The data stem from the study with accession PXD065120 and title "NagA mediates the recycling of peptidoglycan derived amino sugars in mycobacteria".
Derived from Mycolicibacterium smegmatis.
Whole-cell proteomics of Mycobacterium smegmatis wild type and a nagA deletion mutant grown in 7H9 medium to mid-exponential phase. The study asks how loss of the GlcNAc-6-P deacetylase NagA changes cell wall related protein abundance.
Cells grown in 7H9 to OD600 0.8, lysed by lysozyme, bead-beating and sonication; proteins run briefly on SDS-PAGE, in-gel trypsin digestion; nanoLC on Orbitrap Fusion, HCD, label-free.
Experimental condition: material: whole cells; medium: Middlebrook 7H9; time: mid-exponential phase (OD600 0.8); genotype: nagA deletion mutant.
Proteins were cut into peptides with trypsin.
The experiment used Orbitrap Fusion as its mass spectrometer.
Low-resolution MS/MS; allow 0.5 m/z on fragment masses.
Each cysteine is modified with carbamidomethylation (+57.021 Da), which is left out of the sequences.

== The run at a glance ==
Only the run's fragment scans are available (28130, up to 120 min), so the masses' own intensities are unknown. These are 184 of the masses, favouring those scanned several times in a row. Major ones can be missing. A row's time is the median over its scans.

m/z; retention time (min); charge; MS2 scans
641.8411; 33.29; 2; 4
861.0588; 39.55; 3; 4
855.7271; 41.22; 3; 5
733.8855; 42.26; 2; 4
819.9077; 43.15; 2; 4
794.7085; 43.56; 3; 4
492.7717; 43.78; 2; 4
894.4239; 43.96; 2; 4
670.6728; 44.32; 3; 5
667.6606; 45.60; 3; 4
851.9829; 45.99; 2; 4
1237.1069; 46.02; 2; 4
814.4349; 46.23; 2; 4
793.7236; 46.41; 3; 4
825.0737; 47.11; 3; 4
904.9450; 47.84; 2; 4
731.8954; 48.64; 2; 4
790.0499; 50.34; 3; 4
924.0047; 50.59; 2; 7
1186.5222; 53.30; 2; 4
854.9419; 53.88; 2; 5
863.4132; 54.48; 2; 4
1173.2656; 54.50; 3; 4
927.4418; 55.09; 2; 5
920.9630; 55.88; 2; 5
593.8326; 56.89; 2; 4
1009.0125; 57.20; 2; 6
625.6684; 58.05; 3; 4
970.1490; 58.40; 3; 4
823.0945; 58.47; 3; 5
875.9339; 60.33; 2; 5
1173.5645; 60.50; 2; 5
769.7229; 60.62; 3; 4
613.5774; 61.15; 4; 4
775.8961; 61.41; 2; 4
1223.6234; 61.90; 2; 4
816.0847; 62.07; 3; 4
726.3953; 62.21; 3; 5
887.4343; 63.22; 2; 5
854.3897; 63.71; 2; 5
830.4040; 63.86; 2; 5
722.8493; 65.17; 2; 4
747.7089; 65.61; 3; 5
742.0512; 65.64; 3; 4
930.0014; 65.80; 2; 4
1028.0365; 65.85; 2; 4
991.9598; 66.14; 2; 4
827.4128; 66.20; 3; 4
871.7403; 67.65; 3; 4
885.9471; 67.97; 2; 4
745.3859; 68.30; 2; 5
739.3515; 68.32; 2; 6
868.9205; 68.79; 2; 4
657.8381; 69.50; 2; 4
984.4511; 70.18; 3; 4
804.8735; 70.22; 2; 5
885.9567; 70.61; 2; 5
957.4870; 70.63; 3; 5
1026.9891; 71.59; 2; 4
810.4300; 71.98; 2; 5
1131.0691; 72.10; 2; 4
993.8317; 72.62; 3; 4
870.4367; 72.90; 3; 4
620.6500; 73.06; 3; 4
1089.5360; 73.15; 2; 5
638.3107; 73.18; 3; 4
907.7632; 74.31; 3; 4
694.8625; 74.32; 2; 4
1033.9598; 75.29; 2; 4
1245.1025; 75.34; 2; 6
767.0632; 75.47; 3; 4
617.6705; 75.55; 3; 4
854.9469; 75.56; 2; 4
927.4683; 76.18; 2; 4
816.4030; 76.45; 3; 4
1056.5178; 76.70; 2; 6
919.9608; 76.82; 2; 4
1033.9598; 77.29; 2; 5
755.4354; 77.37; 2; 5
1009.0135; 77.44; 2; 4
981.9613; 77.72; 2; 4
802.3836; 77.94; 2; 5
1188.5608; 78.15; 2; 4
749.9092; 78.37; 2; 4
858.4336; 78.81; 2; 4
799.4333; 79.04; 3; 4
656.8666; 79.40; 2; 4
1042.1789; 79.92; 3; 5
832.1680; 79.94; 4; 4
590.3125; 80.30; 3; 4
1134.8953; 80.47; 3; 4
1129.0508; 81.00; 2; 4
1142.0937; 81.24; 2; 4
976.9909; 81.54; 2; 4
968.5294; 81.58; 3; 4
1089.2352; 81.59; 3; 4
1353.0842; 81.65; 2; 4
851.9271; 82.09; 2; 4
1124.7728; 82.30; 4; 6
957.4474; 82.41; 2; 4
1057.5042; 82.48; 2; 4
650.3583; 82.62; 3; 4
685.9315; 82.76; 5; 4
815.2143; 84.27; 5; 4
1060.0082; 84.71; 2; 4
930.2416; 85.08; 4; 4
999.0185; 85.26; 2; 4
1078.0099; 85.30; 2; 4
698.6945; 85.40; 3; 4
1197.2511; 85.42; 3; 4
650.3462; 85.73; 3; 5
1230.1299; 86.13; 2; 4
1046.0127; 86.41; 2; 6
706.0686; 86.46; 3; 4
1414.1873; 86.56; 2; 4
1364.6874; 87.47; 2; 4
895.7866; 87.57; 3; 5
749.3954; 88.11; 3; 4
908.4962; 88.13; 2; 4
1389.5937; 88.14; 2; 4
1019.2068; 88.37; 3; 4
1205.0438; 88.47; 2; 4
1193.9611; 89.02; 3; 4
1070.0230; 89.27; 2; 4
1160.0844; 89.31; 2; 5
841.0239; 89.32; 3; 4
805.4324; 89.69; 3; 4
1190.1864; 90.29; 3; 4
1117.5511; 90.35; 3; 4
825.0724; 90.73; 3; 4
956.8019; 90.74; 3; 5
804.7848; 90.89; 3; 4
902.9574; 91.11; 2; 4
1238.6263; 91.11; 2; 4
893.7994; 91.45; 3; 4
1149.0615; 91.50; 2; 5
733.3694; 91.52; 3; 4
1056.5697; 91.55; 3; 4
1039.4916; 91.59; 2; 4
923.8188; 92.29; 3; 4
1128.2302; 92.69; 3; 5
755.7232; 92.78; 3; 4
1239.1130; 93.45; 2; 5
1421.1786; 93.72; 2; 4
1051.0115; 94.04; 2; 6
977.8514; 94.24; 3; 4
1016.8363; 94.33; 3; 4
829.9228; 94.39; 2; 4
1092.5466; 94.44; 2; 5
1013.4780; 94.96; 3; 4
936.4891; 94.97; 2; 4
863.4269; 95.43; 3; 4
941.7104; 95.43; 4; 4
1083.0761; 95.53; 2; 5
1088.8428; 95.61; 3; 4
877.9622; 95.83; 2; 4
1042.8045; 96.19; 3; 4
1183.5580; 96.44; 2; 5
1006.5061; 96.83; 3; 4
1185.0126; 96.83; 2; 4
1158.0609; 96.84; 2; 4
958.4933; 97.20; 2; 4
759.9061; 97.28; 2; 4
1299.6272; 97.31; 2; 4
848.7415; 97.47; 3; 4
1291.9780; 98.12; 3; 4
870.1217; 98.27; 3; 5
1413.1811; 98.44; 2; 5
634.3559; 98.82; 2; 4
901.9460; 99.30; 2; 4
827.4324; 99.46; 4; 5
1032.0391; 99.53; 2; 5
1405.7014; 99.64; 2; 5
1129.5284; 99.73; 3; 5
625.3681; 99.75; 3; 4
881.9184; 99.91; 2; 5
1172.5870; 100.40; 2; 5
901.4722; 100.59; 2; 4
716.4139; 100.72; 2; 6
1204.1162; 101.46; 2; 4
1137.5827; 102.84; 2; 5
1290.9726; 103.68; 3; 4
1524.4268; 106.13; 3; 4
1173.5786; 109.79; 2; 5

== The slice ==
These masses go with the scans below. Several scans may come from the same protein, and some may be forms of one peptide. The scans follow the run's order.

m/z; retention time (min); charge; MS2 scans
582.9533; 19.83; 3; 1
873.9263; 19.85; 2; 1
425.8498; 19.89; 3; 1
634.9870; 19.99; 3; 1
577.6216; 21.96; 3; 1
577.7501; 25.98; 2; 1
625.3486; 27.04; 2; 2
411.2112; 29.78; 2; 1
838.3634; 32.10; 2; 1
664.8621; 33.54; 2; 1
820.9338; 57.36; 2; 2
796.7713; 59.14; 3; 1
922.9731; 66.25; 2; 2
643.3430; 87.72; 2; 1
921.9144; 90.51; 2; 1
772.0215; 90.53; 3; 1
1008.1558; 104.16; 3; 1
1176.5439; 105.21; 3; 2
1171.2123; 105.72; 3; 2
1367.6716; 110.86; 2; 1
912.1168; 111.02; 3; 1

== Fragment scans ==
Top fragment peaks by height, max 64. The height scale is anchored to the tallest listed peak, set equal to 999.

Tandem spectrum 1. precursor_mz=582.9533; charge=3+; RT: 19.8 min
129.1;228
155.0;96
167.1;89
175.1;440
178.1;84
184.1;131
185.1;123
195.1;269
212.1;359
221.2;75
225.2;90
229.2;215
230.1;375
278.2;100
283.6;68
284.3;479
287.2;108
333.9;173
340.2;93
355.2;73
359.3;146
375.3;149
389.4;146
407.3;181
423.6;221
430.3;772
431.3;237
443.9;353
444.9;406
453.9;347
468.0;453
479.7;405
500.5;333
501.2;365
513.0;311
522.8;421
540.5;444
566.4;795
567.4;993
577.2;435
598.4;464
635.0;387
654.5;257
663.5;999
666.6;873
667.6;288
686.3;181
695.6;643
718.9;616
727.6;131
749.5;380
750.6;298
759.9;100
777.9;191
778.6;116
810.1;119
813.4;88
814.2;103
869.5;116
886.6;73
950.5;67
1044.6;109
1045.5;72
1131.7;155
Sequence: GATQGHSGTHM(ox)VHAALR
Match confidence: 99%
Not ruled out: none close
What each peak is: 567.4: y5; 666.6: y6 or y12 2+; 430.3: y4; 695.6: y13 2+; 284.3: y5 2+; 598.4: y11 2+; 468.0: b10 2+; 540.5: y15 3+; 175.1: y1; 577.2: precursor-H2O 3+; 444.9: y12 3+; 230.1: b3; 212.1: b3-H2O; 431.3: y4 13C; 129.1: b2; 777.9: b16-H2O 2+; 407.3: y7 2+; 333.9: y6 2+; 359.3: y3; 810.1: y15 2+; 759.9: y14 2+; 813.4: y7; 950.5: y8

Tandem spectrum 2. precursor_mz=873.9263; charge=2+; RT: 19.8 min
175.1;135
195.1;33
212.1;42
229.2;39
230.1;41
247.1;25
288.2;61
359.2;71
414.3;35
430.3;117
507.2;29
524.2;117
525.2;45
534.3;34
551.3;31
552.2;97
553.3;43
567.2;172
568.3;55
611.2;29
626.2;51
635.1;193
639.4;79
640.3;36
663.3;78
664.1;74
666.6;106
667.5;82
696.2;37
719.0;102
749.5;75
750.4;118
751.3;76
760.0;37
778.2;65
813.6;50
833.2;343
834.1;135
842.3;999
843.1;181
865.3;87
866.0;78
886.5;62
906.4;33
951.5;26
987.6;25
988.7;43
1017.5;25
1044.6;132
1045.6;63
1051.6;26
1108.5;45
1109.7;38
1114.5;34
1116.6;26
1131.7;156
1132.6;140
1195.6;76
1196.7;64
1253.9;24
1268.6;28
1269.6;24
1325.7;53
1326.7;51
The same neutral mass as scan 1, in a different charge state and at about the same time. Recurring here: scan 1's b3, y1, y3, y4, y5 and y7.
Sequence: GATQGHSGTHM(ox)VHAALR
Match confidence: 99%
Not ruled out: none close
What each peak is: 567.2: y5; 175.1: y1; 750.4: y14-H2O 2+; 430.3: y4; 524.2: a6; 666.6: y6 or y12 2+; 552.2: b6; 865.3: precursor-H2O 2+; 639.4: b7; 1195.6: y11; 359.2: y3; 1196.7: y11 13C; 288.2: y2; 568.3: y5 13C; 813.6: y7; 1108.5: y10; 553.3: b6 13C; 212.1: b3-H2O; 230.1: b3; 1109.7: y10 13C; 696.2: b8; 640.3: b7 13C; 534.3: b6-H2O; 906.4: a10; 611.2: a7; 1051.6: y9

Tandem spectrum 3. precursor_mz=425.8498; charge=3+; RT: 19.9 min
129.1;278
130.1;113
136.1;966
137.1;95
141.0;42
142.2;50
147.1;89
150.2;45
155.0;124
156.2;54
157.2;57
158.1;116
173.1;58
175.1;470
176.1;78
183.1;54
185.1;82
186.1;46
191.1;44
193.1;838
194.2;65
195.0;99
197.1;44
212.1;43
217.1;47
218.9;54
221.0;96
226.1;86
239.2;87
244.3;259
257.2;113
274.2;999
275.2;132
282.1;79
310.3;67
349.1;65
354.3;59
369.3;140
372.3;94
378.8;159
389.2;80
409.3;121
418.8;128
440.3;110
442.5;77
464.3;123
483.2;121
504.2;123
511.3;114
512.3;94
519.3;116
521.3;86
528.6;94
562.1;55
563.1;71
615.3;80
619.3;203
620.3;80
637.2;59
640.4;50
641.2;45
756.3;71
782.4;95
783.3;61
Sequence: GYGAGNHDDDVR
Match confidence: 99%
Not ruled out: none close
What each peak is: 274.2: y2; 136.1: Imm-Y; 193.1: a2; 175.1: y1; 619.3: y5; 378.8: y6 2+; 504.2: y4; 464.3: y8 2+; 519.3: y10-H2O 2+; 158.1: y1-NH3; 257.2: y2-NH3; 221.0: b2; 620.3: y5 13C; 389.2: y3; 756.3: y6; 349.1: b4; 157.2: y1-H2O

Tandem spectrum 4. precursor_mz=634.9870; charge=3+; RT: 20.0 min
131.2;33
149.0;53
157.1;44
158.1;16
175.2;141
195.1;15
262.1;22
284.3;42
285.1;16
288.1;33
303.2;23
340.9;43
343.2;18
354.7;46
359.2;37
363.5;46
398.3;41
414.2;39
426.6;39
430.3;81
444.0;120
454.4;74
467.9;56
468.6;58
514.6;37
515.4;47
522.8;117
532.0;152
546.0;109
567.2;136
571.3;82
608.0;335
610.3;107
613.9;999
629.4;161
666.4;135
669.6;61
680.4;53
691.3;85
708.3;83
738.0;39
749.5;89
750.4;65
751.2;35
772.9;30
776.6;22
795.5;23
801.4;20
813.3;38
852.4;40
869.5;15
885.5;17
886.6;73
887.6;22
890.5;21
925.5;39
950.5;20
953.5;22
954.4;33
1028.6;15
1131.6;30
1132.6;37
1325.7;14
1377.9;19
Compared with scan 1, this peptide measures about 156.10 Da heavier. Recurring here: scan 1's y1, y3, y4, y5, y5 2+, y7 and y8.
Sequence: RGATQGHSGTHM(ox)VHAALR
Match confidence: 99%
Not ruled out: none close
What each peak is: 175.2: y1; 567.2: y5; 666.4: y6; 546.0: b11 2+ or y10-H2O 2+; 610.3: b12-H2O 2+; 691.3: b7-NH3; 708.3: b7; 571.3: b6; 430.3: y4; 680.4: a7; 354.7: b7 2+; 157.1: y1-H2O; 284.3: y5 2+; 852.4: b9; 813.3: y7; 359.2: y3; 288.1: y2; 772.9: b15 2+; 953.5: b10; 950.5: y8

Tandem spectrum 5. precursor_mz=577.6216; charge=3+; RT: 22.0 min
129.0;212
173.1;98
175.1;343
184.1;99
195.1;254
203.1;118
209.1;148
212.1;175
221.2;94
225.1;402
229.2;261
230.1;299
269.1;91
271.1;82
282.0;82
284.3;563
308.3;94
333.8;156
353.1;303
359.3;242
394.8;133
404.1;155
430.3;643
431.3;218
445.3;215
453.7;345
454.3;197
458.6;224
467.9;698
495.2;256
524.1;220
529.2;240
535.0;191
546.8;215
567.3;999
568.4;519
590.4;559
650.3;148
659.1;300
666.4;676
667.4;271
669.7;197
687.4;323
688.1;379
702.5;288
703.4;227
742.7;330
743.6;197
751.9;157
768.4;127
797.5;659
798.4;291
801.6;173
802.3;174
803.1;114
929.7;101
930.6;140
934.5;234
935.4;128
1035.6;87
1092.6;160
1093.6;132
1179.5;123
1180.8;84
Compared with scan 2, this peptide measures about 16.00 Da lighter. The peaks in common include scan 2's b3, y1, y3, y4 and y5. Shifted by that mass: that scan's y7 to 797.5, y9 to 1035.6, y10 to 1092.6, y11 to 1179.5.
Sequence: GATQGHSGTHMVHAALR
Match confidence: 99%
Not ruled out: none close
What each peak is: 567.3: y5; 467.9: b10 2+ or y8 2+; 666.4: y6; 797.5: y7; 430.3: y4; 284.3: y5 2+; 590.4: y11 2+; 175.1: y1; 687.4: y13 2+; 659.1: y12 2+; 230.1: b3; 798.4: y7 13C; 667.4: y6 13C; 359.3: y3; 934.5: y8 or b10; 431.3: y4 13C; 546.8: y10 2+; 129.0: b2; 535.0: y15 3+; 212.1: b3-H2O; 1092.6: y10; 333.8: y6 2+; 1093.6: y10 13C; 1179.5: y11; 1035.6: y9

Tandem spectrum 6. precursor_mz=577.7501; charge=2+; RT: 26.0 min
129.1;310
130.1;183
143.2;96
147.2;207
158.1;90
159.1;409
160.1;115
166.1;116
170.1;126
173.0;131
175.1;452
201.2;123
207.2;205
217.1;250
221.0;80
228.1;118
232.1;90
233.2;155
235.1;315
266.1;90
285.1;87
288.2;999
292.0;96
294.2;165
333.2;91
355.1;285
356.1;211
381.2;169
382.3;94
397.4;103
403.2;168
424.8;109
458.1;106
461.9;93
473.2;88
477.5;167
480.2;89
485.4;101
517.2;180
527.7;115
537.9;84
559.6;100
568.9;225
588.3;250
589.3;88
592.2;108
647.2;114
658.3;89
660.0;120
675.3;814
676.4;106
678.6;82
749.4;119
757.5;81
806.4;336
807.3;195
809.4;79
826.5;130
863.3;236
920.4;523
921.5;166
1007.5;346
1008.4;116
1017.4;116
Sequence: M(ox)SGGMSANDLR
Match confidence: 99%
Not ruled out: none close
What each peak is: 288.2: y2; 675.3: y6; 920.4: y9; 175.1: y1; 1007.5: y10; 806.4: y7; 235.1: b2; 217.1: b2-H2O; 588.3: y5; 863.3: y8; 568.9: precursor-H2O 2+; 807.3: y7 13C; 517.2: y4; 403.2: y3; 921.5: y9 13C; 1008.4: y10 13C; 676.4: y6 13C; 292.0: b3; 158.1: y1-NH3; 480.2: b5; 658.3: y6-NH3; 589.3: y5 13C

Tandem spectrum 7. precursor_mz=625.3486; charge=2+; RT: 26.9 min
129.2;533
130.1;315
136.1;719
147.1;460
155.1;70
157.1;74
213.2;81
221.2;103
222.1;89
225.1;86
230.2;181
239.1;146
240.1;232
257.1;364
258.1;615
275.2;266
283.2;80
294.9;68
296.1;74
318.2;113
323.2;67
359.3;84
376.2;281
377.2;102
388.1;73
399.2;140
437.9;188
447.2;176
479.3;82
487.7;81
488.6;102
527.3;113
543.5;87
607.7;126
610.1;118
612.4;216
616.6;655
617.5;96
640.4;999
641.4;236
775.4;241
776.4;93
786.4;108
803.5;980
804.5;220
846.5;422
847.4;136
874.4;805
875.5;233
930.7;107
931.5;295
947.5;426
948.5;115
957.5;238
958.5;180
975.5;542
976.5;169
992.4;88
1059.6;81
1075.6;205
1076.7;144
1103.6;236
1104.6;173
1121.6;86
Sequence: LFEDAARATKK
Match confidence: 85%
Not ruled out: none close
What each peak is: 803.5: b7; 874.4: b8; 616.6: precursor-H2O 2+; 975.5: b9; 129.2: y1-H2O; 147.1: y1; 257.1: y2-H2O; 376.2: y3; 275.2: y2; 775.4: a7; 957.5: b9-H2O; 1103.6: b10; 875.5: b8 13C; 804.5: b7 13C; 1075.6: a10; 437.9: b8 2+; 447.2: y4; 1104.6: b10 13C; 976.5: b9 13C; 786.4: b7-NH3; 377.2: y3 13C

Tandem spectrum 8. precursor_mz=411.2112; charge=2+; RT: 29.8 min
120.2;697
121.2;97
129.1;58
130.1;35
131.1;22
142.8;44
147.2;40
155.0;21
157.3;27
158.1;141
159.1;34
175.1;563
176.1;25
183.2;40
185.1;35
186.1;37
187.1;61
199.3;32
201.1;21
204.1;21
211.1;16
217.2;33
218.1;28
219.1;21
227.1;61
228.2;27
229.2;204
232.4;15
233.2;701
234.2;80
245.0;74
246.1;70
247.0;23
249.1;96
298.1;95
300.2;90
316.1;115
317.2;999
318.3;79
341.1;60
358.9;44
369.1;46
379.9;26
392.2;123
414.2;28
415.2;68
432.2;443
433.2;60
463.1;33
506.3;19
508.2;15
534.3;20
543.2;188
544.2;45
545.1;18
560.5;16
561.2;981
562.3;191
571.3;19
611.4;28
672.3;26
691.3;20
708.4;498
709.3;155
Sequence: LFEDAAR
Match confidence: 99%
Not ruled out: none close
What each peak is: 317.2: y3; 561.2: y5; 233.2: a2; 120.2: Imm-F; 175.1: y1; 708.4: y6; 432.2: y4; 229.2: y2-NH3; 562.3: y5 13C; 543.2: y5-H2O; 709.3: y6 13C; 158.1: y1-NH3; 300.2: y3-NH3; 246.1: y2; 415.2: y4-NH3; 433.2: y4 13C; 414.2: y4-H2O

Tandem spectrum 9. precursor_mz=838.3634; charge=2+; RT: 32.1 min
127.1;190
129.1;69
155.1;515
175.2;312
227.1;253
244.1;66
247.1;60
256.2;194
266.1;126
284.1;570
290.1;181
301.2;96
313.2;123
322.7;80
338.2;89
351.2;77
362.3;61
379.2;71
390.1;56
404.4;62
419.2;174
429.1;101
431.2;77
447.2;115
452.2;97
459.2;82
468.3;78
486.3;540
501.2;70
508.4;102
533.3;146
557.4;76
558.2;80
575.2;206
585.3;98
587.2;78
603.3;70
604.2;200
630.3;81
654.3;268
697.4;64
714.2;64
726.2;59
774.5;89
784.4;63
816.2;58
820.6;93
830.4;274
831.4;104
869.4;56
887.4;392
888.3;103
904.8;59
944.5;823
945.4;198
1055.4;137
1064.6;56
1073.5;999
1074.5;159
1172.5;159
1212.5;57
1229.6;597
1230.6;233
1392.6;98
Sequence: GPEYGVEGGPEANEDR
Match confidence: 99%
Not ruled out: none close
What each peak is: 1073.5: y10; 944.5: y9; 1229.6: y12; 284.1: b3; 486.3: b5-H2O; 155.1: b2; 887.4: y8; 175.2: y1; 830.4: y7; 1230.6: y12 13C; 575.2: a6; 604.2: y5; 945.4: y9 13C; 256.2: a3; 127.1: a2; 290.1: y2; 419.2: y3; 1074.5: y10 13C; 1172.5: y11; 533.3: y4; 266.1: b3-H2O; 447.2: b4; 831.4: y7 13C; 888.3: y8 13C; 429.1: b4-H2O; 1392.6: y13; 585.3: b6-H2O; 603.3: b6; 714.2: b7-H2O; 1212.5: y12-NH3; 869.4: y8-H2O

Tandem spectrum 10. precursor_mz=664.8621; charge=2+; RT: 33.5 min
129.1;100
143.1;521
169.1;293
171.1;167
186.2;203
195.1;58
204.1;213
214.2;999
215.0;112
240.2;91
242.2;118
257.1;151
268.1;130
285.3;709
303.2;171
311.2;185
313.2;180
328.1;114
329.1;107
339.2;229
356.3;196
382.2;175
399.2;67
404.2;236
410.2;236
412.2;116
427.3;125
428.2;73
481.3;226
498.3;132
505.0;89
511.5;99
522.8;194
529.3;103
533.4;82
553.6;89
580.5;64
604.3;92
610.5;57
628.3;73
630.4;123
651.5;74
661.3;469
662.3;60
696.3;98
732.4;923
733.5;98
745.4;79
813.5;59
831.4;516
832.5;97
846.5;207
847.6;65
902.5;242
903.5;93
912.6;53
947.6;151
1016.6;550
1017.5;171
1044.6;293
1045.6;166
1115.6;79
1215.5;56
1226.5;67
Sequence: AAAVNAVAGAETVGK
Match confidence: 99%
Not ruled out: none close
What each peak is: 214.2: b3; 732.4: y8; 285.3: y3-H2O or a4; 1016.6: y11; 143.1: b2; 831.4: y9; 661.3: y7; 902.5: y10; 404.2: y4; 410.2: b5-NH3; 481.3: b6-NH3; 204.1: y2; 186.2: a3 or y2-H2O; 313.2: b4; 303.2: y3; 1017.5: y11 13C; 498.3: b6; 427.3: b5; 129.1: y1-H2O; 733.5: y8 13C; 832.5: y9 13C; 903.5: y10 13C; 604.3: y6; 533.4: y5; 1115.6: y12; 651.5: b8-NH3; 399.2: a5; 662.3: y7 13C; 813.5: y9-H2O

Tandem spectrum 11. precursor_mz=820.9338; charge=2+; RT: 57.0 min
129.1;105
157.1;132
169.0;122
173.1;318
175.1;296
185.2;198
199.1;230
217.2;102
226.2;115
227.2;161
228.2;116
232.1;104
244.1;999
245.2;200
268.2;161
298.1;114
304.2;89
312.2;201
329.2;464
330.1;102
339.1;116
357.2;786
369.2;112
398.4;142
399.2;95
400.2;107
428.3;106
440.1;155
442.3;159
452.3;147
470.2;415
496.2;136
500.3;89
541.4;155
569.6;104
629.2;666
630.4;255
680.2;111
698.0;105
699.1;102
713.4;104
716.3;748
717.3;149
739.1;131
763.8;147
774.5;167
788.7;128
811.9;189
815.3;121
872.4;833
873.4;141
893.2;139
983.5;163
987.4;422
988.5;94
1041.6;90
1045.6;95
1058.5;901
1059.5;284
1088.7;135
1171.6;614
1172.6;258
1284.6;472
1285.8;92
Sequence: TAAIIIADGVSPGNEGR
Match confidence: 99%
Not ruled out: none close
What each peak is: 244.1: b3; 1058.5: y11; 872.4: y9; 357.2: b4; 716.3: y7; 629.2: y6; 1171.6: y12; 1284.6: y13; 329.2: a4; 987.4: y10; 470.2: b5; 173.1: b2; 175.1: y1; 1059.5: y11 13C; 1172.6: y12 13C; 630.4: y6 13C; 811.9: precursor-H2O 2+; 442.3: a5; 717.3: y7 13C; 452.3: b5-H2O; 873.4: y9 13C; 157.1: y1-H2O; 815.3: y8; 232.1: y2; 988.5: y10 13C

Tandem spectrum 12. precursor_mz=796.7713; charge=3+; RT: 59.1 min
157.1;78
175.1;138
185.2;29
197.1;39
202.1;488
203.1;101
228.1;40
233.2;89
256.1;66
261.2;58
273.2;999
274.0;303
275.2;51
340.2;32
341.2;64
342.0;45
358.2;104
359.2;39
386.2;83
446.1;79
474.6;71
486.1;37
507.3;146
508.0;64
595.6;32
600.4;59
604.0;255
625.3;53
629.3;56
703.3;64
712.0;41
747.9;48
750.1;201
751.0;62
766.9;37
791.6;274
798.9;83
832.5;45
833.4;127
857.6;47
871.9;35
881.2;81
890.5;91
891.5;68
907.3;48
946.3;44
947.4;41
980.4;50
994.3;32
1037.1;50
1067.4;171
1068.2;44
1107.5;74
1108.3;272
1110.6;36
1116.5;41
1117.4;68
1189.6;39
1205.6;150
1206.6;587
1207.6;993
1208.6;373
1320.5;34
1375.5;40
Sequence: RVPVVSHDGLEADRVELILDR
Match confidence: 99%
Not ruled out: none close
What each peak is: 273.2: y2-NH3; 202.1: y3 2+; 750.1: y13 2+; 1067.4: y19 2+; 507.3: y8 2+; 175.1: y1; 890.5: b8; 386.2: y3-NH3; 798.9: y14-NH3 2+ or y14-H2O 2+; 157.1: y1-H2O; 256.1: b2; 600.4: y10 2+; 629.3: y5; 857.6: y7; 1116.5: y20 2+; 1375.5: b13; 1189.6: b11; 1110.6: y9-H2O

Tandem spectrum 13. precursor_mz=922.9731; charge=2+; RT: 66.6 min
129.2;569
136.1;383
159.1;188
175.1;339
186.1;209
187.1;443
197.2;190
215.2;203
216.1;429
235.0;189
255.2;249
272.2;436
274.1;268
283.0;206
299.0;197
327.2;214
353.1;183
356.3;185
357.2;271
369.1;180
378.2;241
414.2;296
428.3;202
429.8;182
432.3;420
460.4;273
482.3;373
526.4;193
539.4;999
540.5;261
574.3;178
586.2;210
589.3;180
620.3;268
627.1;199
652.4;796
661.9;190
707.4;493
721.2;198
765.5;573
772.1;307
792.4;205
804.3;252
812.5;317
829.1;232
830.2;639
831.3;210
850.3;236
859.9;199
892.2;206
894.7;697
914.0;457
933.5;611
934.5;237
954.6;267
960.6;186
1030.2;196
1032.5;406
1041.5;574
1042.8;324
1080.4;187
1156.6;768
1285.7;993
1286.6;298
Sequence: GEGTSKEDFEILGPLPR
Match confidence: 99%
Not ruled out: none close
What each peak is: 539.4: y5; 1285.7: y11; 652.4: y6; 1156.6: y10; 894.7: y8 or y16 2+; 830.2: y15 2+; 1041.5: y9; 765.5: y7; 707.4: y12 2+; 914.0: precursor-H2O 2+; 187.1: b2; 272.2: y2; 216.1: a3; 432.3: b5; 482.3: y4; 175.1: y1; 1286.6: y11 13C; 414.2: b5-H2O; 540.5: y5 13C; 804.3: b8; 255.2: y2-NH3; 327.2: b4-H2O; 792.4: y14-H2O 2+; 159.1: a2; 1080.4: b10

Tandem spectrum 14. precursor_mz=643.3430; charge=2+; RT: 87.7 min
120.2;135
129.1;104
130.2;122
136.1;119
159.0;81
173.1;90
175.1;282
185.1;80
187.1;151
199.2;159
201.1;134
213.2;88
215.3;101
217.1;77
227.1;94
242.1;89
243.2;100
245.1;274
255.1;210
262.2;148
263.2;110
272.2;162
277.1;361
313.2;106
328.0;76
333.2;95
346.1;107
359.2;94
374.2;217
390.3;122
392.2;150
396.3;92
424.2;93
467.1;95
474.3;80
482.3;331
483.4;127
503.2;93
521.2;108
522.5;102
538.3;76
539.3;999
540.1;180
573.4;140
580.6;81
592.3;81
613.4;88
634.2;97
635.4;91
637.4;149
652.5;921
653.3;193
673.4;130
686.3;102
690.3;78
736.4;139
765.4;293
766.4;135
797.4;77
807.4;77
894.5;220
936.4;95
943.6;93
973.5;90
Compared with scan 13, this peptide measures about 559.26 Da lighter. Shared peaks include scan 13's y1, y2, y4, y5, y6 and y7. Moved by the same mass: that scan's b8 to 245.1 (b2 here), b10 to 521.2 (b4 here).
Sequence: EDFEILGPLPR
Match confidence: 99%
Not ruled out: none close
What each peak is: 539.3: y5; 652.5: y6; 482.3: y4; 765.4: y7; 175.1: y1; 245.1: b2; 894.5: y8; 374.2: b3-H2O; 255.1: y2-NH3; 653.3: y6 13C; 540.1: y5 13C; 272.2: y2; 392.2: b3; 120.2: Imm-F; 766.4: y7 13C; 483.4: y4 13C; 521.2: b4; 634.2: b5; 227.1: b2-H2O; 503.2: b4-H2O; 217.1: a2

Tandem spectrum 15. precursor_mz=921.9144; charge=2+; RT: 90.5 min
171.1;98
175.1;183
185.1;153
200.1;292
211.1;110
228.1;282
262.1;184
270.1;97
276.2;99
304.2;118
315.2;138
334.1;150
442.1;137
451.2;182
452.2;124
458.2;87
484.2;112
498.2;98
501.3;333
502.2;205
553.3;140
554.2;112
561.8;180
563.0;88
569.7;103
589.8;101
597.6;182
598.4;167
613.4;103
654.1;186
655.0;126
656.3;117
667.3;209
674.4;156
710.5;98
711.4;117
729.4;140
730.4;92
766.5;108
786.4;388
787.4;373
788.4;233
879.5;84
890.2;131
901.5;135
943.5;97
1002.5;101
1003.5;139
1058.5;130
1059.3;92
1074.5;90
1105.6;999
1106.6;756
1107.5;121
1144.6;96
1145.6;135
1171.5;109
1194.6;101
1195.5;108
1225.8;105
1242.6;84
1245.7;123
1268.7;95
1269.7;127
Sequence: DAM(ox)GPSYPELVTDFER
Match confidence: 99%
Not ruled out: none close
What each peak is: 1105.6: y9; 1106.6: y9 13C; 667.3: y5; 175.1: y1; 451.2: y3; 334.1: b3; 553.3: y9 2+; 304.2: y2; 766.5: y6; 1268.7: y10; 879.5: y7

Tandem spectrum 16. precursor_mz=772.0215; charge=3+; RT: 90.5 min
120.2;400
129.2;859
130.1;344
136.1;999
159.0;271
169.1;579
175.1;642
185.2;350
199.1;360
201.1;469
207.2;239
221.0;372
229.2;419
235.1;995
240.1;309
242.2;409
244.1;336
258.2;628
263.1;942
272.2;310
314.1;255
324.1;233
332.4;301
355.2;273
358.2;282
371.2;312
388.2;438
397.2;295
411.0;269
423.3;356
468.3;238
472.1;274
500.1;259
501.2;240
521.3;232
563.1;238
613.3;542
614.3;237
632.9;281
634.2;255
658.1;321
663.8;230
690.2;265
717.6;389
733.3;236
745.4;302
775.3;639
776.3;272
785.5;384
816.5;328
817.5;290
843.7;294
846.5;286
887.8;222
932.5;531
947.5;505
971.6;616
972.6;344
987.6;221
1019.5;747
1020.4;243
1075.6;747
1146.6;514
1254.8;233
Sequence: HNTFFQMAGNFSFGDYFKR
Match confidence: 90%
Not ruled out: none close
What each peak is: 136.1: Imm-Y; 1019.5: y8; 175.1: y1; 775.3: b6; 613.3: y4; 932.5: y7; 388.2: b6 2+; 120.2: Imm-F; 785.5: y6; 776.3: b6 13C; 500.1: b4; 1020.4: y8 13C; 614.3: y4 13C; 324.1: b5 2+

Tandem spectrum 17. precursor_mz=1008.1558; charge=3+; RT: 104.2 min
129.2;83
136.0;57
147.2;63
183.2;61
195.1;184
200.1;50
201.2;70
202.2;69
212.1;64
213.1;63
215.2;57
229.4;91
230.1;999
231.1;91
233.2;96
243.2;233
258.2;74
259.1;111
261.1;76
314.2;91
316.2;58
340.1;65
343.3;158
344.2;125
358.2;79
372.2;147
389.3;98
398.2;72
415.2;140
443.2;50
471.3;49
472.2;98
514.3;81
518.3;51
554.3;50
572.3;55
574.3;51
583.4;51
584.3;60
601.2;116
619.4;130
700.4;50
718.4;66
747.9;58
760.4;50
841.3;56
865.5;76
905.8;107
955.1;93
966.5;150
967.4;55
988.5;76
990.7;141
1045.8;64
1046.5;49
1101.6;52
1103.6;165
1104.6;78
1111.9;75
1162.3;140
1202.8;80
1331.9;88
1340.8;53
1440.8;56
Sequence: TQIEEVTNQAVEADYEVHTFVTELEK
Match confidence: 99%
Not ruled out: none close
What each peak is: 230.1: b2; 195.1: y3 2+; 1103.6: y9; 343.3: b3; 966.5: y8; 372.2: y3-NH3; 990.7: y17 2+; 1162.3: y20 2+; 619.4: y5; 601.2: b5; 259.1: y2-NH3; 905.8: y15 2+; 389.3: y3; 472.2: b4; 955.1: y16 2+; 1331.9: y23-H2O 2+ or y11; 129.2: y1-H2O; 1104.6: y9 13C; 865.5: y7; 258.2: y2-H2O; 718.4: y6; 212.1: b2-H2O; 147.2: y1; 584.3: b5-NH3; 747.9: y12 2+; 136.0: Imm-Y; 967.4: y8 13C; 1340.8: y23 2+; 518.3: y4

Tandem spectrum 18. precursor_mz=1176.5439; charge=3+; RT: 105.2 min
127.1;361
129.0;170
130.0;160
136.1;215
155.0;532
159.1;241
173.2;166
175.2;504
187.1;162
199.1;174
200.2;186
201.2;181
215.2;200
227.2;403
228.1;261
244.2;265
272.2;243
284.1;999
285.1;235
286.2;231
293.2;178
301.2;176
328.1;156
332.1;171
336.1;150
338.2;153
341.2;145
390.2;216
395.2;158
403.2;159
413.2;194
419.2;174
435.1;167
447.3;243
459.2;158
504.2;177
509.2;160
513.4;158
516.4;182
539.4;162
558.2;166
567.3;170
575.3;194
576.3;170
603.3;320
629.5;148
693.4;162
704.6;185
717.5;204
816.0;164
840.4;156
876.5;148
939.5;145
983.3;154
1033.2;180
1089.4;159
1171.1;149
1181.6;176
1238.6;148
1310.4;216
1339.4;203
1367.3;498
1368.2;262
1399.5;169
Compared with scan 9, this peptide measures about 1851.90 Da heavier. Recurring here: that scan's b2, b3, b4, b6 and y1.
Sequence: GPEYGVEGGPEANEDRYIEIWNLVFM(ox)QNER
Match confidence: 90%
Not ruled out: none close
What each peak is: 284.1: b3; 155.0: b2; 175.2: y1; 127.1: a2; 603.3: b6; 447.3: b4; 159.1: Imm-W; 136.1: Imm-Y; 575.3: a6; 504.2: b5; 1181.6: b21 2+; 419.2: a4; 693.4: y5; 840.4: y6; 1238.6: b22 2+; 939.5: y7

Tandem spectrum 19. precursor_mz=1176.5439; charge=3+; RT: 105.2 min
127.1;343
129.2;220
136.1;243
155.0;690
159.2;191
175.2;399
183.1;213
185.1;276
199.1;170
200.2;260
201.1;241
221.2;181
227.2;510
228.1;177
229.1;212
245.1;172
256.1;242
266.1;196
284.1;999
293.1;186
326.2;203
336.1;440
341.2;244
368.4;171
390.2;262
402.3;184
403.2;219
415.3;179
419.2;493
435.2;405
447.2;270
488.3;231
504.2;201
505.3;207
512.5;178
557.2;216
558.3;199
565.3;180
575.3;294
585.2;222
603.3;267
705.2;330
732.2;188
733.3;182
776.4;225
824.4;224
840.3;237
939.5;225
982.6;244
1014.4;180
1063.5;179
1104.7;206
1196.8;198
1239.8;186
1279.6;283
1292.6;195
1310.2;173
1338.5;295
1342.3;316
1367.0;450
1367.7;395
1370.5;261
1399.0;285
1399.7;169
Same precursor as scan 18 and at about the same time. Shared peaks include that scan's b2, b3, b4, b5, b6, y1, y6 and y7.
Sequence: GPEYGVEGGPEANEDRYIEIWNLVFM(ox)QNER
Match confidence: 90%
Not ruled out: none close
What each peak is: 284.1: b3; 155.0: b2; 419.2: a4; 175.2: y1; 127.1: a2; 575.3: a6; 1399.0: y23 2+; 447.2: b4; 603.3: b6; 1370.5: y22 2+; 136.1: Imm-Y; 256.1: a3; 840.3: y6; 939.5: y7; 585.2: b6-H2O; 504.2: b5; 266.1: b3-H2O; 159.2: Imm-W; 732.2: b7; 1014.4: y15 2+

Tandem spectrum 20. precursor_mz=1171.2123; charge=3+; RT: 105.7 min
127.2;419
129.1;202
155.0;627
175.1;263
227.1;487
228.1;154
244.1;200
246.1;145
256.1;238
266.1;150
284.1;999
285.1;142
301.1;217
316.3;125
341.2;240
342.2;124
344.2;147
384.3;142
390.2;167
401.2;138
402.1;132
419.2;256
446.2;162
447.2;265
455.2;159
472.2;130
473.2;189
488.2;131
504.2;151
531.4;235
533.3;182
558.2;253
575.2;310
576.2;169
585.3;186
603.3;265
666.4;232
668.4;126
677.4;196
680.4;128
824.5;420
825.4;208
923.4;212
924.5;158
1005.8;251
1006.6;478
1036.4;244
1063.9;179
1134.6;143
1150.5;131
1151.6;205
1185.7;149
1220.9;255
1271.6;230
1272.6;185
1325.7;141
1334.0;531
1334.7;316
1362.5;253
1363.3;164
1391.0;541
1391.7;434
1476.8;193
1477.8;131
Relative to scan 18, the neutral mass is about 15.99 Da lighter. Shared peaks include scan 18's b2, b3, b4, b5, b6 and y1. Moved by the same mass: scan 18's y5 to 677.4, y6 to 824.5, y7 to 923.4.
Sequence: GPEYGVEGGPEANEDRYIEIWNLVFMQNER
Match confidence: 99%
Not ruled out: none close
What each peak is: 284.1: b3; 155.0: b2; 1391.0: y23 2+; 1334.0: y21 2+; 824.5: y6; 127.2: a2; 575.2: a6; 447.2: b4; 603.3: b6; 175.1: y1; 419.2: a4; 1220.9: y19 2+; 1362.5: y22 2+; 1036.4: y8; 256.1: a3; 923.4: y7; 825.4: y6 13C; 677.4: y5; 585.3: b6-H2O; 1063.9: y16 2+; 924.5: y7 13C; 504.2: b5; 266.1: b3-H2O; 401.2: y3-NH3; 1150.5: y9

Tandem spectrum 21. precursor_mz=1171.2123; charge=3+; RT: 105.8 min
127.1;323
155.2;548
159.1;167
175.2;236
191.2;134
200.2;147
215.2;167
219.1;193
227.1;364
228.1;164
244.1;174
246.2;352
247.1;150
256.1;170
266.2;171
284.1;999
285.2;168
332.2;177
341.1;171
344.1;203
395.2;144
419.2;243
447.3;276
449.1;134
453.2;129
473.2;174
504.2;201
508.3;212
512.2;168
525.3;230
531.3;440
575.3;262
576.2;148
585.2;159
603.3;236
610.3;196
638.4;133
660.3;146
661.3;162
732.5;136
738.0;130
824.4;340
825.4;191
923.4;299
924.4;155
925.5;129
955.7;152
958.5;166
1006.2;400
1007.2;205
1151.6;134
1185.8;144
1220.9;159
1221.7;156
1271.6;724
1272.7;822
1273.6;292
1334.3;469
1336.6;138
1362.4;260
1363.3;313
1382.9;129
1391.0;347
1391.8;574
The same precursor as scan 20 and at about the same time. The peaks in common include that scan's b5, b6, y1, y6, y7, y19 2+, y22 2+ and y23 2+.
Sequence: GPEYGVEGGPEANEDRYIEIWNLVFMQNER
Match confidence: 90%
Not ruled out: none close
What each peak is: 284.1: b3; 155.2: b2; 1006.2: y15 2+; 1391.0: y23 2+; 824.4: y6; 127.1: a2; 923.4: y7; 447.3: b4; 1362.4: y22 2+; 603.3: b6; 175.2: y1; 504.2: b5; 825.4: y6 13C; 266.2: b3-H2O; 256.1: a3; 159.1: Imm-W; 958.5: b18-H2O 2+; 585.2: b6-H2O; 1220.9: y19 2+; 924.4: y7 13C; 660.3: y5-NH3; 1336.6: y10; 732.5: b7

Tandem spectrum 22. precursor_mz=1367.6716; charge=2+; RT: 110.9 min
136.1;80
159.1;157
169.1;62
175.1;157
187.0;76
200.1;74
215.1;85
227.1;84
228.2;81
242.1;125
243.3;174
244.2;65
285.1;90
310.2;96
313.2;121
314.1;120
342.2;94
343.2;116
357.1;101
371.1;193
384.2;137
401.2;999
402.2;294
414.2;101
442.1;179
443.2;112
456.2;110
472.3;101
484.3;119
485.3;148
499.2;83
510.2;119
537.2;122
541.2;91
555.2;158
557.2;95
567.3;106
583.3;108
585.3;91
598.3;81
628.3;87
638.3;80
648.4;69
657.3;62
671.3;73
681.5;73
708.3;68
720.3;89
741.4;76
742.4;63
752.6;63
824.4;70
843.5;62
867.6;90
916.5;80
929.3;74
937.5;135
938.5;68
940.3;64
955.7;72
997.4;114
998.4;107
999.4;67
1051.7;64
Sequence: GAIELAWTLLTNPVEEGGYGFDPER
Match confidence: 90%
Not ruled out: none close
What each peak is: 401.2: y3; 402.2: y3 13C; 371.1: b4; 555.2: b6; 159.1: Imm-W; 175.1: y1; 937.5: b9-H2O; 242.1: b3; 537.2: b6-H2O; 484.3: b5; 343.2: a4; 997.4: y9; 456.2: a5; 720.3: y6; 136.1: Imm-Y; 741.4: b7; 955.7: b9; 824.4: b8-H2O; 938.5: b9-H2O 13C; 940.3: y8

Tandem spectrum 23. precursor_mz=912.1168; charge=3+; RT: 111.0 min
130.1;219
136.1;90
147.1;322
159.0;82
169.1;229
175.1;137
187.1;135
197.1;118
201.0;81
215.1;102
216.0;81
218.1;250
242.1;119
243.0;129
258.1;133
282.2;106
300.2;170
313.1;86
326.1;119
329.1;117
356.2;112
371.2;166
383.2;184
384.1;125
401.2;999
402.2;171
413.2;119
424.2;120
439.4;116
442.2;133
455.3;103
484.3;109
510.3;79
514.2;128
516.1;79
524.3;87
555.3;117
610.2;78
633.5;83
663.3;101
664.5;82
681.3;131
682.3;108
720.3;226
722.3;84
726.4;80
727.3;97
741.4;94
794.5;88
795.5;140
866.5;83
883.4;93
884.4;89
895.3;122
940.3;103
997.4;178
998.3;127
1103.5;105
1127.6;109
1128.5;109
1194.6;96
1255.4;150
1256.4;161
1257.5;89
Same neutral mass as scan 22, in a different charge state and at about the same time. Shared peaks include that scan's b5, b6, b7, y1, y3, y6, y8 and y9.
Sequence: GAIELAWTLLTNPVEEGGYGFDPER
Match confidence: 99%
Not ruled out: none close
What each peak is: 401.2: y3; 720.3: y6; 383.2: y3-H2O; 997.4: y9; 402.2: y3 13C; 371.2: b4; 1255.4: y11; 175.1: y1; 442.2: y7 2+; 998.3: y9 13C; 242.1: b3; 555.3: b6; 484.3: b5; 940.3: y8; 663.3: y5; 741.4: b7; 883.4: y7; 136.1: Imm-Y; 633.5: b12-H2O 2+; 159.0: Imm-W; 726.4: y13 2+; 516.1: y4

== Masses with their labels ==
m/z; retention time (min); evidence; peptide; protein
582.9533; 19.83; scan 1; GATQGHSGTHM(ox)VHAALR; alaS
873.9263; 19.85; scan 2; GATQGHSGTHM(ox)VHAALR; alaS
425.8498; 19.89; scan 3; GYGAGNHDDDVR; alaS
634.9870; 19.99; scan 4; RGATQGHSGTHM(ox)VHAALR; alaS
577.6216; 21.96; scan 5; GATQGHSGTHMVHAALR; alaS
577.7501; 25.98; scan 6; M(ox)SGGMSANDLR; alaS
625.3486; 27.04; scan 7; LFEDAARATKK; alaS
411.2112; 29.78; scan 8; LFEDAAR; alaS
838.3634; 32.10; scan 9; GPEYGVEGGPEANEDR; alaS
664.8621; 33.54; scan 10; AAAVNAVAGAETVGK; alaS
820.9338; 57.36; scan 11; TAAIIIADGVSPGNEGR; alaS
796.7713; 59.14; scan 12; RVPVVSHDGLEADRVELILDR; alaS
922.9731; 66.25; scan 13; GEGTSKEDFEILGPLPR; alaS
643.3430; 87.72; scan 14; EDFEILGPLPR; alaS
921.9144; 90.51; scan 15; DAM(ox)GPSYPELVTDFER; alaS
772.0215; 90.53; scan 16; HNTFFQMAGNFSFGDYFKR; alaS
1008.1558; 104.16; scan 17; TQIEEVTNQAVEADYEVHTFVTELEK; alaS
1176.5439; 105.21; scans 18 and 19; GPEYGVEGGPEANEDRYIEIWNLVFM(ox)QNER; alaS
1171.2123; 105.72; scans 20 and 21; GPEYGVEGGPEANEDRYIEIWNLVFMQNER; alaS
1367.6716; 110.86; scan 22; GAIELAWTLLTNPVEEGGYGFDPER; alaS
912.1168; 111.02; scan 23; GAIELAWTLLTNPVEEGGYGFDPER; alaS

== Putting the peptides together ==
- Scans 1, 2, 3, 4, 5, 6, 7, 8, 9, 10, 11, 12, 13, 14, 15, 16, 17, 18, 19, 20, 21, 22 and 23: 17 peptides of Alanine--tRNA ligase (alaS, A0QWQ4). These scans cover residues 80-123, 179-225, 267-278, 288-304, 338-353, 375-385, 486-506, 574-591, 626-651, 773-787 and 795-805 of its 896 residues.